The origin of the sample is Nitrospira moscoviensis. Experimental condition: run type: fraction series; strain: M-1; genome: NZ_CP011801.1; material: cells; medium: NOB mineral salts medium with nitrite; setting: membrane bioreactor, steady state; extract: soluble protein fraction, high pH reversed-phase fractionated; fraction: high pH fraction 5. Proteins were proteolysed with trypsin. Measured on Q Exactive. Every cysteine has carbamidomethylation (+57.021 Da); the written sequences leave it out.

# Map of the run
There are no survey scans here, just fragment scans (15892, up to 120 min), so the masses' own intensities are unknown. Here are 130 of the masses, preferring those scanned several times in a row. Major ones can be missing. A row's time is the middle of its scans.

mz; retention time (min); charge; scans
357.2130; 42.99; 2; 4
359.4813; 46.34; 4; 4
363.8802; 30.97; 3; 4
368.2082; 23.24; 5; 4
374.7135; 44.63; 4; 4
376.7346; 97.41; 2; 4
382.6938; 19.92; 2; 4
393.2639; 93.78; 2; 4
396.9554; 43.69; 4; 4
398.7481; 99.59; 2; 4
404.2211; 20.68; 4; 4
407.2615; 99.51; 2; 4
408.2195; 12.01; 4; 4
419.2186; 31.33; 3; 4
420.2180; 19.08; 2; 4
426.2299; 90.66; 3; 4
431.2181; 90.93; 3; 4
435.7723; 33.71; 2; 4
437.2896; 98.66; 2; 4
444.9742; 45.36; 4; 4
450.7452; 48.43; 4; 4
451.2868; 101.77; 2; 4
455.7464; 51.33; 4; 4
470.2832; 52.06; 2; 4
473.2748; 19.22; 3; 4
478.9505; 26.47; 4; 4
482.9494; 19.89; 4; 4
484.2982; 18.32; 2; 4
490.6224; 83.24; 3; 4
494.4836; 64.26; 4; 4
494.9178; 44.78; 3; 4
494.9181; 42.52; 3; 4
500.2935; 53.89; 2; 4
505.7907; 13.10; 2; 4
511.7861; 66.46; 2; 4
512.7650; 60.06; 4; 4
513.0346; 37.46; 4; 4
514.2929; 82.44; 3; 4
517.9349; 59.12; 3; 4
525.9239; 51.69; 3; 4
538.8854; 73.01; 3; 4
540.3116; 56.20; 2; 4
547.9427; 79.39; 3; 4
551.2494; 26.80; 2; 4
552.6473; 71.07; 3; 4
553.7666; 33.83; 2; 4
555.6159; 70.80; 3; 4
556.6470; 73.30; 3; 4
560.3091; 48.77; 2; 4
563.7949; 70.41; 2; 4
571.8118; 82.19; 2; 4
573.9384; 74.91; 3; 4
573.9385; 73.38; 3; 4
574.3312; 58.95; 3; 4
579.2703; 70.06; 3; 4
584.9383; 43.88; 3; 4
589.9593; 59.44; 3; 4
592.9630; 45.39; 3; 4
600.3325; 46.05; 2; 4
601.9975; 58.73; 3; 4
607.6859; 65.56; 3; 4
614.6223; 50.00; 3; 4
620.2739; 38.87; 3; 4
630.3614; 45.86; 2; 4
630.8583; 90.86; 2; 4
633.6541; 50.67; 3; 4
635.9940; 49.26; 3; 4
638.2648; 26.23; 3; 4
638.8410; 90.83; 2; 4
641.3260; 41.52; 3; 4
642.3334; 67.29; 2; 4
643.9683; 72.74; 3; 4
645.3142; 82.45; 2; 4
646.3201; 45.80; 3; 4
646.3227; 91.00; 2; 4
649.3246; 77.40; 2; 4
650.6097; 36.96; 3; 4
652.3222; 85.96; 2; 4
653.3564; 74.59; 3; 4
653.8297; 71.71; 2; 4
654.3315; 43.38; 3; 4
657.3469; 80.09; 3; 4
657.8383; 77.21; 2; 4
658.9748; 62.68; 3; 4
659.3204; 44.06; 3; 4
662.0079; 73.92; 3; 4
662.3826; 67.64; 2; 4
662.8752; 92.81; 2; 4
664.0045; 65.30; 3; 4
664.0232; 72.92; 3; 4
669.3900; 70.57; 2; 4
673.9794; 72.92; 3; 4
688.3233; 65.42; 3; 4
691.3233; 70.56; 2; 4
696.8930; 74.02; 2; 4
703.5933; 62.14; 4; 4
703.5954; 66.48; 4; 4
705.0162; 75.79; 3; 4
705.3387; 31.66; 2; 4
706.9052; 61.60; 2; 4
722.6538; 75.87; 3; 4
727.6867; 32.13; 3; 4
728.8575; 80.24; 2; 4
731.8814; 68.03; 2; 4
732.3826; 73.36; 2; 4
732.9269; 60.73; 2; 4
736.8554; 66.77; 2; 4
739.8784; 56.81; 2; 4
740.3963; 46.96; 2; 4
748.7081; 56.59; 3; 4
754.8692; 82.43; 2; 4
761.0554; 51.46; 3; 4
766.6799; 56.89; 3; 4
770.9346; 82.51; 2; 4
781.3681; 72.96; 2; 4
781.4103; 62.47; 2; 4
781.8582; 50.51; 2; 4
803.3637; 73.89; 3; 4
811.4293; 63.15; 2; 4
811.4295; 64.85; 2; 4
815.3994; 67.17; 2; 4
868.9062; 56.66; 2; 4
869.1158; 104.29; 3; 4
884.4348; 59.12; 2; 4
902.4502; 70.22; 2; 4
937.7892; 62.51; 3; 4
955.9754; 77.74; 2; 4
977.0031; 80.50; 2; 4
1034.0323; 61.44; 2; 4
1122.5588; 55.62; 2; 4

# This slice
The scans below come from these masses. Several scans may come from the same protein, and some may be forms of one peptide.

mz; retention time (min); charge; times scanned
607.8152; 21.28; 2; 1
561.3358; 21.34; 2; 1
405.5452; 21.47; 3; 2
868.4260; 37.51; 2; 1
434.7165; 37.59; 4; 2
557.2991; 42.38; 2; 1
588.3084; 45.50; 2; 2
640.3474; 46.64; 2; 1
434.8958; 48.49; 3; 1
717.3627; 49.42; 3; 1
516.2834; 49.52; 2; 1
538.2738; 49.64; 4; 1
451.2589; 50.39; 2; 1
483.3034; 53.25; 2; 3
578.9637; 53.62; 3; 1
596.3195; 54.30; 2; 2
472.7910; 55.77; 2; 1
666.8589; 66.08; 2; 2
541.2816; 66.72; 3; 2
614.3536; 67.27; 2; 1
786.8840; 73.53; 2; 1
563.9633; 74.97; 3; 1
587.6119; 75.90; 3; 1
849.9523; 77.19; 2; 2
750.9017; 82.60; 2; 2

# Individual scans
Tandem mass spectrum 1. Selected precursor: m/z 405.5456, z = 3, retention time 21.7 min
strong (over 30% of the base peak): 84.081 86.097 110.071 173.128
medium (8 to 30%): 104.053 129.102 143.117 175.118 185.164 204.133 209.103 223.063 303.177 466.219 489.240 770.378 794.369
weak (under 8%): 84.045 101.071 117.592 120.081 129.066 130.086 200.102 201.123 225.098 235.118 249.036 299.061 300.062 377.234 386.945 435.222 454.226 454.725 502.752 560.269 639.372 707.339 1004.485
First choice: IVAHSFAGEAGR
Confidence: confident, 99%
Annotated peaks:
ion	m/z
imm L/I	86.097
imm H	110.071
int AH	209.103
y8	794.369
y5	489.240
y3	303.177
y9^2	466.219
a2	185.164
y1	175.118
y7	707.339
imm F	120.081
y6	560.269
int AG	129.066
int HS	225.098
int AG-CO	101.071
imm E-H2O	84.045

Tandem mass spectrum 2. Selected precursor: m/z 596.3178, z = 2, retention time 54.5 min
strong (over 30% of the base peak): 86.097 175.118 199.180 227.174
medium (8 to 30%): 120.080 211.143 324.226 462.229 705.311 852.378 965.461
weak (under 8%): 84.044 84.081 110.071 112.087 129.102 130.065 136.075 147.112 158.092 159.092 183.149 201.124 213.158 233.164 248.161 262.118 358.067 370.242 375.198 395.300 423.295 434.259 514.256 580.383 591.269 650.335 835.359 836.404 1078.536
First choice: ILLFNESAER
Confidence: confident, 99%
Annotated peaks:
ion	m/z
imm L/I	86.097
a2	199.180
b2	227.174
y1	175.118
y8	965.461
y7	852.378
y6	705.311
imm F	120.080
y4	462.229
y5	591.269
y9	1078.536
y3	375.198
int FN	262.118
imm E-H2O	84.044
imm R-NH3	112.087
y7-NH3	835.359
y1-NH3	158.092

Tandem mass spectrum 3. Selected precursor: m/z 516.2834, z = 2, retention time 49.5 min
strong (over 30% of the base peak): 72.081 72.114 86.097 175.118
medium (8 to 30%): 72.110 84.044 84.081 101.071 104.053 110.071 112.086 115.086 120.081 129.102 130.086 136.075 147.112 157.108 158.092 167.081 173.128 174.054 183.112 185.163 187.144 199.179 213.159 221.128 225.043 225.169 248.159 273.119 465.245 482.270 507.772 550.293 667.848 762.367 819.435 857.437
First choice: RLPDLFDR
Confidence: probable, 90%
Annotated peaks:
ion	m/z
imm L/I	86.097
y1	175.118
y4	550.293
b4	482.270
imm F	120.081
imm R-NH3	112.086
y2-NH3	273.119
precursor-NH3^2	507.772
y1-NH3	158.092
y6	762.367
y1-H2O	157.108
b7	857.437
b4-NH3	465.245

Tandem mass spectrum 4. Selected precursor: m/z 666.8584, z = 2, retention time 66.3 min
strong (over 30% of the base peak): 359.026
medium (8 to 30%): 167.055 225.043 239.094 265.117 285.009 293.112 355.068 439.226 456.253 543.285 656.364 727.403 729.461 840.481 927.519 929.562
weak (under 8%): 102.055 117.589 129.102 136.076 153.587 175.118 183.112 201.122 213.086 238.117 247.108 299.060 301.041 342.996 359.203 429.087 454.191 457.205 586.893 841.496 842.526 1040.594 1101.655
First choice: EYLSLALSPPRS
Confidence: confident, 99%
Annotated peaks:
ion	m/z
y7	727.403
y4	456.253
a2	265.117
y5	543.285
y9	927.519
y6	656.364
b2	293.112
y8	840.481
y4-NH3	439.226
imm Y	136.076
int LS	201.122
a1	102.055
int LS-H2O	183.112
y10	1040.594
y3	359.203

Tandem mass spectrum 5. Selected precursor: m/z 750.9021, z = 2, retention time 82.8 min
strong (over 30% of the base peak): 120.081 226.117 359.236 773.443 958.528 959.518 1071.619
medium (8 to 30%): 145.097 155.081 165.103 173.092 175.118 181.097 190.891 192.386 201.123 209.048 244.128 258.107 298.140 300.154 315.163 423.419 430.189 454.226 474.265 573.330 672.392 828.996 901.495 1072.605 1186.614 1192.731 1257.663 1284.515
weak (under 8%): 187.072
First choice: ATAADLGQTVVDALR
Confidence: confident, 99%
Annotated peaks:
ion	m/z
y9	958.528
b3-H2O	226.117
y10	1071.619
y7	773.443
y3	359.236
b2-H2O	155.081
y11	1186.614
int AAD	258.107
b2	173.092
y1	175.118
y8	901.495
y6	672.392
b5	430.189
y4	474.265
a2	145.097
y5	573.330
b4	315.163
int TV	201.123
y12	1257.663
b3	244.128
int ADL	300.154

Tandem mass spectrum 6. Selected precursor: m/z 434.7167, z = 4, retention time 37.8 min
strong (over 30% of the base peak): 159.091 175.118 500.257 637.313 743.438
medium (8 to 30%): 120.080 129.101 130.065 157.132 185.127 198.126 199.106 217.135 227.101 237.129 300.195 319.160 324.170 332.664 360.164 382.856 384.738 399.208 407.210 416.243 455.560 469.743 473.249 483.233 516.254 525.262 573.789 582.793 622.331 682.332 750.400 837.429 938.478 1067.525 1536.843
First choice: GGSWLAPETSLHTSHR
Confidence: confident, 99%
Annotated peaks:
ion	m/z
y1	175.118
y4	500.257
y5	637.313
imm W	159.091
int PE-CO	199.106
int PE	227.101
int LA-CO	157.132
b5-H2O	483.233
y10^2	582.793
y5^2	319.160
y8^2	469.743
y7	837.429
y8	938.478
y6	750.400
y3	399.208
y9-H2O^2	525.262
y9	1067.525
int LA	185.127
y10-H2O^2	573.789

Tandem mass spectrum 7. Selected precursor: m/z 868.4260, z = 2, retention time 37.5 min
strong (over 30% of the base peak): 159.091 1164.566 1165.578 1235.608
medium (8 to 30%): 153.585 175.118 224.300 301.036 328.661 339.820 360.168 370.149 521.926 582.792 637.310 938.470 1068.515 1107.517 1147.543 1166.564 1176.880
Same neutral mass as scan 6, at another charge and at about the same time. Recurring here: scan 6's y1, y5, y8 and y10^2.
First choice: GGSWLAPETSLHTSHR
Confidence: probable, 90%
Annotated peaks:
ion	m/z
y10 M+1	1165.578
y10	1164.566
y11	1235.608
imm W	159.091
y10^2	582.792
y5	637.310
y10-NH3	1147.543
y8	938.470
b4-H2O	370.149
y1	175.118

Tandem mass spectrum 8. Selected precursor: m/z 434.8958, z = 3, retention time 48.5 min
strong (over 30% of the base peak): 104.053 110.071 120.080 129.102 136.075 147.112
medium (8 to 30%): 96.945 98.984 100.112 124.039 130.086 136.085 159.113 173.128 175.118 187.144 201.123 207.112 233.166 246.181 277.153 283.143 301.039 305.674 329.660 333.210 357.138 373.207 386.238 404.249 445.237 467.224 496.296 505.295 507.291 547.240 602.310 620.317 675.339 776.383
First choice: MKFYLDTASVK
Confidence: confident, 99%
Annotated peaks:
ion	m/z
imm Y	136.075
y1-H2O	129.102
imm F	120.080
y1	147.112
imm M	104.053
y1-NH3	130.086
y4	404.249
y2	246.181
y6	620.317
y5	505.295
y3	333.210
y6-H2O	602.310
int YL	277.153
y4-H2O	386.238

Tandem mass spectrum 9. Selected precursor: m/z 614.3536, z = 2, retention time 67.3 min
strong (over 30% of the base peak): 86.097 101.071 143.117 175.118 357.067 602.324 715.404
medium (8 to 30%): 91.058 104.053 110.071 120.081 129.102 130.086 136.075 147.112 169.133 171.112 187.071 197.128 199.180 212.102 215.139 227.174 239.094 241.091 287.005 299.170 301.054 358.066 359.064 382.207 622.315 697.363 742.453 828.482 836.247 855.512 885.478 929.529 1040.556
First choice: GLQTIIAQVER
Confidence: confident, 99%
Annotated peaks:
ion	m/z
imm L/I	86.097
y6	715.404
y1	175.118
y5	602.324
imm Q	101.071
a2	143.117
b4-H2O	382.207
y8	929.529
y7	828.482
int TI-H2O	197.128
b3	299.170
b2	171.112
y9-NH3	1040.556
int II-CO	199.180
int II	227.174
int TI	215.139

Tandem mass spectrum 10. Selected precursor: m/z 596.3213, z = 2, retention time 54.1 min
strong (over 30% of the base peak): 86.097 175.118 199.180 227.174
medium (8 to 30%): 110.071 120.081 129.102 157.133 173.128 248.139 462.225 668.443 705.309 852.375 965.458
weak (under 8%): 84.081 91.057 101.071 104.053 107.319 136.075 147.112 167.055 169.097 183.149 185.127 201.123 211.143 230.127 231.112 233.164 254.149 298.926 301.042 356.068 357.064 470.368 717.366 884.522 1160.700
The same precursor as scan 2 and at about the same time. Shared peaks include that scan's b2, y1, y4, y6, y7 and y8.
First choice: ILLFNESAER
Confidence: confident, 99%
Annotated peaks:
ion	m/z
imm L/I	86.097
a2	199.180
b2	227.174
y1	175.118
imm F	120.081
y8	965.458
y7	852.375
y6	705.309
y4	462.225

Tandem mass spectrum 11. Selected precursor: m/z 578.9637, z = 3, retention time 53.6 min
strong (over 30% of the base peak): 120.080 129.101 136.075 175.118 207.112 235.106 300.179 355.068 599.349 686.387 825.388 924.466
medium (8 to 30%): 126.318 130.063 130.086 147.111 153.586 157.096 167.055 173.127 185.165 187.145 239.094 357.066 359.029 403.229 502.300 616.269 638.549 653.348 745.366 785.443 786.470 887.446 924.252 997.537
First choice: EM[Oxidation]RPGSYLVSPVLDR
Confidence: probable, 90%
Annotated peaks:
ion	m/z
imm Y	136.075
y6	686.387
y1	175.118
y5	599.349
y5^2	300.179
y4	502.300
y7	785.443
y3	403.229

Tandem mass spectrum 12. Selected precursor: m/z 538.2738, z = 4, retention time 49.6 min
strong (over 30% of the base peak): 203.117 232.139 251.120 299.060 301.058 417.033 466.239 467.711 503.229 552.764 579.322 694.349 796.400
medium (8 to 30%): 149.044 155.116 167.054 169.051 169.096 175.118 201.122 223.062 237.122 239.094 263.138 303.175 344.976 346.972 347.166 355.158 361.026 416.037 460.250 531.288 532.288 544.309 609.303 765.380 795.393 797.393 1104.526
First choice: TCHVAVHEAVLPAADLYQR
Confidence: confident, 99%
Annotated peaks:
ion	m/z
b9^2	503.229
b10^2	552.764
y3	466.239
y5	694.349
b8^2	467.711
y4	579.322
y1	175.118
y2	303.175
int PAAD	355.158
y6	765.380
b11^2	609.303
b10	1104.526

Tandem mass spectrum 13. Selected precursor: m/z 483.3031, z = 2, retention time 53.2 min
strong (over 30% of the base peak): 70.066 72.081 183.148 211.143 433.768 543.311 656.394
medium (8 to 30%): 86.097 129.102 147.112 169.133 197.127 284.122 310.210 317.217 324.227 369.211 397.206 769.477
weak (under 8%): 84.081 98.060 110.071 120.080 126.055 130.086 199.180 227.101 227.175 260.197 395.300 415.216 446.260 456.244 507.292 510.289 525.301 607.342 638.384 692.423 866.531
First choice: VPLIPEGLK
Confidence: confident, 99%
Annotated peaks:
ion	m/z
y5	543.311
imm P	70.066
int PL	211.143
int PL-CO	183.148
imm V	72.081
y6	656.394
y8^2	433.768
imm L/I	86.097
y7	769.477
a2	169.133
y3	317.217
b2	197.127
int IPEG	397.206
y1	147.112
int PLI	324.227
int PEG	284.122
y1-H2O	129.102
b3	310.210
y8	866.531
y1-NH3	130.086
int PE	227.101
imm K-NH3	84.081
y4	446.260
y5-H2O	525.301
int LI-CO	199.180
y2	260.197
int PLIPEG	607.342
y6-H2O	638.384
int LI	227.175

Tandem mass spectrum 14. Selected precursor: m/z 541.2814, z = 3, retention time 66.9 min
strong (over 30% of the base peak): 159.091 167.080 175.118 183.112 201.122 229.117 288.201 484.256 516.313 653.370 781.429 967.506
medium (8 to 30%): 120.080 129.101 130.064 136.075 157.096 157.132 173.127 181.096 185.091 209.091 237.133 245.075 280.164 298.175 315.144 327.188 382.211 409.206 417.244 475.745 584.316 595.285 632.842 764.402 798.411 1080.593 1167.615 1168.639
First choice: LDEPSLWQHVEIR
Confidence: confident, 99%
Annotated peaks:
ion	m/z
b2	229.117
y5	653.370
a2	201.122
y2	288.201
y6	781.429
y7	967.506
y1	175.118
y4	516.313
y7^2	484.256
imm W	159.091
int PS-H2O	167.080
y9^2	584.316
int DE	245.075
y10^2	632.842
y3	417.244
int PSL-H2O	280.164
int PS	185.091
int PSL	298.175
int PS-CO	157.096
y6-NH3	764.402
y9	1167.615
y7-NH3^2	475.745
y6-H2O^2	382.211
y8	1080.593
y5^2	327.188
int WQ	315.144
int HV	237.133

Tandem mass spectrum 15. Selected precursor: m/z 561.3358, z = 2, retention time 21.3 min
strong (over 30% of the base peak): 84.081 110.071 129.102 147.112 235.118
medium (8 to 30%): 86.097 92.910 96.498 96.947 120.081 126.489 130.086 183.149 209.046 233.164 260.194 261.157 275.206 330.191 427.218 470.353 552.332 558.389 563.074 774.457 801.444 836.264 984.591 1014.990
First choice: HPLTDIGLKK
Confidence: confident, 99%
Annotated peaks:
ion	m/z
imm H	110.071
y1-H2O	129.102
b2	235.118
y1	147.112
imm K-NH3	84.081
imm L/I	86.097
y7	774.457
y9	984.591
y5	558.389
precursor-H2O^2	552.332
b3-H2O	330.191
y2	275.206
y1-NH3	130.086

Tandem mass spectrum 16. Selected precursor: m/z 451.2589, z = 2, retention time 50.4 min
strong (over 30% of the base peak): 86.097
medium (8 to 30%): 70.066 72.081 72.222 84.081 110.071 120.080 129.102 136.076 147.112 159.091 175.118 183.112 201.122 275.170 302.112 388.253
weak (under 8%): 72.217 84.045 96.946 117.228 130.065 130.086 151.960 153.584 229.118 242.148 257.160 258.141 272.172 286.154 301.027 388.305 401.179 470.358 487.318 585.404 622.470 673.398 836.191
First choice: LDWVIQK
Confidence: confident, 99%
Annotated peaks:
ion	m/z
imm L/I	86.097
imm W	159.091
imm V	72.081
a2	201.122
y1-H2O	129.102
y3	388.253
int DW	302.112
y2	275.170
y1	147.112
imm K-NH3	84.081
y2-NH3	258.141
b2	229.118
y2-H2O	257.160
y1-NH3	130.086
int DWV	401.179
int WV	286.154
y5	673.398
y4	487.318
int IQ	242.148
imm Q-NH3	84.045

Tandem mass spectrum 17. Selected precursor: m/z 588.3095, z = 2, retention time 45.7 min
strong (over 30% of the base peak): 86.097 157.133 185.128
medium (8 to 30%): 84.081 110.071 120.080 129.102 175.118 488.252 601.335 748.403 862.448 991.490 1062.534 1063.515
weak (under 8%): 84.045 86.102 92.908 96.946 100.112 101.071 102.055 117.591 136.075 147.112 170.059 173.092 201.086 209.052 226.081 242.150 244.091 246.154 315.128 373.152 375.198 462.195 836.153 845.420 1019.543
First choice: IAENFLNQAR
Confidence: confident, 99%
Annotated peaks:
ion	m/z
imm L/I	86.097
a2	157.133
b2	185.128
y4	488.252
y5	601.335
y7	862.448
y8	991.490
y6	748.403
y1	175.118
y9	1062.534
imm F	120.080
imm E	102.055
int EN	244.091
int AEN	315.128
int EN-H2O	226.081
int AE	201.086
imm Q	101.071
imm E-H2O	84.045
int AE-CO	173.092
y2	246.154
int AENF	462.195
int NFL	375.198
y7-NH3	845.420

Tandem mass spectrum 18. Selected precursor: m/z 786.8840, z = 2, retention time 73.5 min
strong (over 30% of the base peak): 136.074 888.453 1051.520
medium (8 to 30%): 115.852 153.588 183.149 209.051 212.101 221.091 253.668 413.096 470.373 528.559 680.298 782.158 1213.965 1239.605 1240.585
First choice: YGISTYPIWSETR
Confidence: probable, 90%
Annotated peaks:
ion	m/z
y7	888.453
imm Y	136.074
y8	1051.520
b2	221.091
y10	1239.605

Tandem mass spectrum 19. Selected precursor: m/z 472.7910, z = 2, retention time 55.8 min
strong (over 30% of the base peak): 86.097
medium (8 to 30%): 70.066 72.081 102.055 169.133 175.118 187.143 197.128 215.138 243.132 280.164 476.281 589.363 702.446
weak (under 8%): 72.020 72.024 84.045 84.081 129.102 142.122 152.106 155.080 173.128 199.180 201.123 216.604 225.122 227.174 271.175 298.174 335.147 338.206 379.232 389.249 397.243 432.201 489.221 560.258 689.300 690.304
First choice: ELLLSTLR
Confidence: confident, 99%
Annotated peaks:
ion	m/z
imm L/I	86.097
a2	215.138
y4	476.281
y5	589.363
y1	175.118
a1	102.055
y6	702.446
b2	243.132
imm E-H2O	84.045
int LL-CO	199.180
y3	389.249
b2-H2O	225.122
int LS	201.123
b3-H2O	338.206
y2-NH3	271.175
int LS-CO	173.128
int LL	227.174
Apparently also in the isolation window: LTPVTVIEAGPCR, charge 3, m/z 471.59; its peaks: y2 335.147, y3 432.201, y4 489.221, y5 560.258, y6 689.300

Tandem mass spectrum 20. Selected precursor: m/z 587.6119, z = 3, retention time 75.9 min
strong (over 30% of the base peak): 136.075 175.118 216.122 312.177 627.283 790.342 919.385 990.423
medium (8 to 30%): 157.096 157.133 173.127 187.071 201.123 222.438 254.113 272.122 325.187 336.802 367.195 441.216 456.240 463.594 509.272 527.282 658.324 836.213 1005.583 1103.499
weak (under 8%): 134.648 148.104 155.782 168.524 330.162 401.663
First choice: PSSLAAMLAEYGEEHR
Confidence: confident, 99%
Annotated peaks:
ion	m/z
imm Y	136.075
y6	790.342
y5	627.283
y1	175.118
y2	312.177
y7	919.385
y8	990.423
b6	527.282
b7	658.324
y9	1103.499
b3	272.122
a2	157.096
int SL	201.123
y3	441.216
b5	456.240
int SL-CO	173.127
b6-H2O	509.272
int GE	187.071
b3-H2O	254.113
b4-H2O	367.195

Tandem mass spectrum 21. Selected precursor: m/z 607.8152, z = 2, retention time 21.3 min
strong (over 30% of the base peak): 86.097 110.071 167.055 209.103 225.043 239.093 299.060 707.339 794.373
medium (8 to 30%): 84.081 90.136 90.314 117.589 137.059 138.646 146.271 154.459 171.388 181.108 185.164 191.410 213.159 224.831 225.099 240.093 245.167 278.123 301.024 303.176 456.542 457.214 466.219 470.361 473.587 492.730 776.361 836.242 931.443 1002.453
Same neutral mass as scan 1, at another charge and at about the same time. The peaks in common include scan 1's y3, y7, y8 and y9^2.
First choice: IVAHSFAGEAGR
Confidence: probable, 90%
Annotated peaks:
ion	m/z
y8	794.373
imm H	110.071
y7	707.339
imm L/I	86.097
a2	185.164
y9-H2O^2	457.214
y10	1002.453
y3	303.176
b2	213.159
y9^2	466.219
y10-H2O^2	492.730
y9	931.443
y8-H2O	776.361

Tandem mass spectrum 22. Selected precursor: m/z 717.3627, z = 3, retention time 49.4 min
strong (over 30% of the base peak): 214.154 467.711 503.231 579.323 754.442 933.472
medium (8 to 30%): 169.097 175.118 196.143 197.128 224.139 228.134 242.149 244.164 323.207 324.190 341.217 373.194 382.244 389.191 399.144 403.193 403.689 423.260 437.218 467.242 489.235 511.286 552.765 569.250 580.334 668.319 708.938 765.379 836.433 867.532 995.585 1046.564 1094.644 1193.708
Same neutral mass as scan 12, at another charge and at about the same time. Recurring here: that scan's b8^2, b9^2, b10^2, y1, y4 and y6.
First choice: TCHVAVHEAVLPAADLYQR
Confidence: confident, 99%
Annotated peaks:
ion	m/z
y8	933.472
b9^2	503.231
b8^2	467.711
y4	579.323
b7^2	403.193
b10^2	552.765
b6	668.319
y6	765.379
y9	1046.564
y8^2	467.242
y1	175.118
y7	836.433
b5	569.250
b3	399.144
int PA	169.097
Apparently also in the isolation window: QIVVQLPGVKEPK, charge 2, m/z 717.94; its peaks: b2 242.149, y2 244.164, b3 341.217, y7 754.442, y8 867.532, y9 995.585

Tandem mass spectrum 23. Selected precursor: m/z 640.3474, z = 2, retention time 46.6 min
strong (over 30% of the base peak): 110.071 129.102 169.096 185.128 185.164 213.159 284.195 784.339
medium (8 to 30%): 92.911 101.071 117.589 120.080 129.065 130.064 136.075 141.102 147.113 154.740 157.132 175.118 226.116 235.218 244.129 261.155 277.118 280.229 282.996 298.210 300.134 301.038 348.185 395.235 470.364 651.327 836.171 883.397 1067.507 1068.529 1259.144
First choice: VLALVSEGYSNK
Confidence: confident, 99%
Annotated peaks:
ion	m/z
b2	213.159
a2	185.164
b3	284.195
y1-H2O	129.102
y7	784.339
y1	147.113
y2	261.155
imm Y	136.075
y3	348.185
int LAL	298.210
y2-NH3	244.129

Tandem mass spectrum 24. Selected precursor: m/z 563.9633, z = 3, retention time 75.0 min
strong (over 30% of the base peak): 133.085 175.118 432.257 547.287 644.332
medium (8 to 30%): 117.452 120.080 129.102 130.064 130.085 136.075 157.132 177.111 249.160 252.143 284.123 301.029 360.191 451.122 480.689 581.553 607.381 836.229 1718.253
First choice: IYTLNVDNLPDAVSR
Confidence: probable, 90%
Annotated peaks:
ion	m/z
y6	644.332
y4	432.257
y5	547.287
y1	175.118
imm Y	136.075
b3-H2O	360.191
int PDA	284.123
a2	249.160

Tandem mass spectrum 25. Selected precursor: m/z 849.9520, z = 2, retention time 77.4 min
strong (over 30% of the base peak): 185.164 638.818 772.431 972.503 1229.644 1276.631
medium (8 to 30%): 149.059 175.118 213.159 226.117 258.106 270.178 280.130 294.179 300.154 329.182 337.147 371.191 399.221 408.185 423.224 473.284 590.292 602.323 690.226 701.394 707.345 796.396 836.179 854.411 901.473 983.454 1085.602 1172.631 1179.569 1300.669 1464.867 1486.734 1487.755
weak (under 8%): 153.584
First choice: VIGEAGSIAEAVEAVQR
Confidence: confident, 99%
Annotated peaks:
ion	m/z
y9	972.503
a2	185.164
y7	772.431
y12	1229.644
y8	901.473
b2	213.159
y15	1486.734
y13	1300.669
int GEA	258.106
y10	1085.602
y5	602.323
y4	473.284
y1	175.118
y11	1172.631
b3	270.178
y6	701.394
int IGE	300.154
int AGSI	329.182
int IGEA	371.191
b4	399.221

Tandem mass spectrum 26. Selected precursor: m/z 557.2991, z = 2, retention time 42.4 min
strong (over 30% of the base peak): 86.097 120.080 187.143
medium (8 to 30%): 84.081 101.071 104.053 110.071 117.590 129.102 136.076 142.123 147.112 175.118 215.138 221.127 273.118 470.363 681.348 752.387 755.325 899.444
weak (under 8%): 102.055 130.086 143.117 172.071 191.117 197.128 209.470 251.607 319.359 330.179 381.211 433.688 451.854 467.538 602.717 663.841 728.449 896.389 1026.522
First choice: ITFAATQYAK
Confidence: confident, 99%
Annotated peaks:
ion	m/z
imm L/I	86.097
imm F	120.080
a2	187.143
y1-H2O	129.102
y6	681.348
imm Q	101.071
imm K-NH3	84.081
imm Y	136.076
y1	147.112
y7	752.387
b2	215.138
y3	381.211
b2-H2O	197.128
y1-NH3	130.086

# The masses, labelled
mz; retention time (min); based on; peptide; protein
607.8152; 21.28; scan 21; IVAHSFAGEAGR; Phosphopentomutase (A0A0K2GD63)
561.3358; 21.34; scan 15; HPLTDIGLKK; tal
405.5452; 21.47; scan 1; IVAHSFAGEAGR; Phosphopentomutase (A0A0K2GD63)
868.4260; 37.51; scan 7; GGSWLAPETSLHTSHR; Sulfatase-modifying factor enzyme-like domain-containing protein (A0A0K2G7I8)
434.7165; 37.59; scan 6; GGSWLAPETSLHTSHR; Sulfatase-modifying factor enzyme-like domain-containing protein (A0A0K2G7I8)
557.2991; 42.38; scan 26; ITFAATQYAK; Novel STAND NTPase 5 domain-containing protein (A0A0K2G995)
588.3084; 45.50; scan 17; IAENFLNQAR; Novel STAND NTPase 5 domain-containing protein (A0A0K2G995)
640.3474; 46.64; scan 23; VLALVSEGYSNK; devR
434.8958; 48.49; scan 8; MKFYLDTASVK; tal
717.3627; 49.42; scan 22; TCHVAVHEAVLPAADLYQR; Phosphopentomutase (A0A0K2GD63)
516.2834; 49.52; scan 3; RLPDLFDR; Phosphopentomutase (A0A0K2GD63)
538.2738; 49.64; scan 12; TCHVAVHEAVLPAADLYQR; Phosphopentomutase (A0A0K2GD63)
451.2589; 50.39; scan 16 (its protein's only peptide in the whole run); LDWVIQK; Ribosomal RNA small subunit methyltransferase E (A0A0K2GD58) (rests on one peptide)
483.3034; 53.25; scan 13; VPLIPEGLK; tal
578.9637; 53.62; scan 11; EM[Oxidation]RPGSYLVSPVLDR; Novel STAND NTPase 5 domain-containing protein (A0A0K2G995)
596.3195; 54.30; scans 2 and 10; ILLFNESAER; histidine kinase (A0A0K2GHE1)
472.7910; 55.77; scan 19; ELLLSTLR; histidine kinase (A0A0K2GHE1)
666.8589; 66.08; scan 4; EYLSLALSPPRS; Novel STAND NTPase 5 domain-containing protein (A0A0K2G995)
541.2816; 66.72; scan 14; LDEPSLWQHVEIR; Novel STAND NTPase 5 domain-containing protein (A0A0K2G995)
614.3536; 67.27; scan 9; GLQTIIAQVER; histidine kinase (A0A0K2GHE1)
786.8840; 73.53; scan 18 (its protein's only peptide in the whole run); YGISTYPIWSETR; Putative Polysaccharide pyruvyl transferase (A0A0K2GGQ2) (rests on one peptide)
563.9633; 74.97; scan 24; IYTLNVDNLPDAVSR; Novel STAND NTPase 5 domain-containing protein (A0A0K2G995)
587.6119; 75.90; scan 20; PSSLAAMLAEYGEEHR; Phosphopentomutase (A0A0K2GD63)
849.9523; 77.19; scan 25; VIGEAGSIAEAVEAVQR; devR
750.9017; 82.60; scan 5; ATAADLGQTVVDALR; Phosphopentomutase (A0A0K2GD63)

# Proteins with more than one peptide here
- Scans 1, 3, 5, 12, 20, 21 and 22: 5 peptides of Phosphopentomutase (NITMOv2_2483, A0A0K2GD63). These scans cover residues 127-142, 156-174, 191-202, 298-305 and 353-367 of its 384 residues.
- Scans 2, 9, 10 and 19: 3 peptides of histidine kinase (NITMOv2_3991, A0A0K2GHE1). These scans cover residues 152-159, 180-189 and 453-463 of its 637 residues.
- Scans 4, 11, 14, 17, 24 and 26: 6 peptides of Novel STAND NTPase 5 domain-containing protein (NITMOv2_0746, A0A0K2G995). These scans cover residues 125-139, 184-193, 221-233, 243-257, 706-715 and 825-836 of its 836 residues.
- Scans 8, 13 and 15: 3 peptides of Probable transaldolase (tal, A0A0K2G788). These scans cover residues 1-11, 84-92 and 195-204 of its 215 residues.
- Scans 23 and 25: 2 peptides of Transcriptional regulatory protein DevR (DosR) (devR, A0A0K2GH63). These scans cover residues 36-52 and 166-177 of its 219 residues.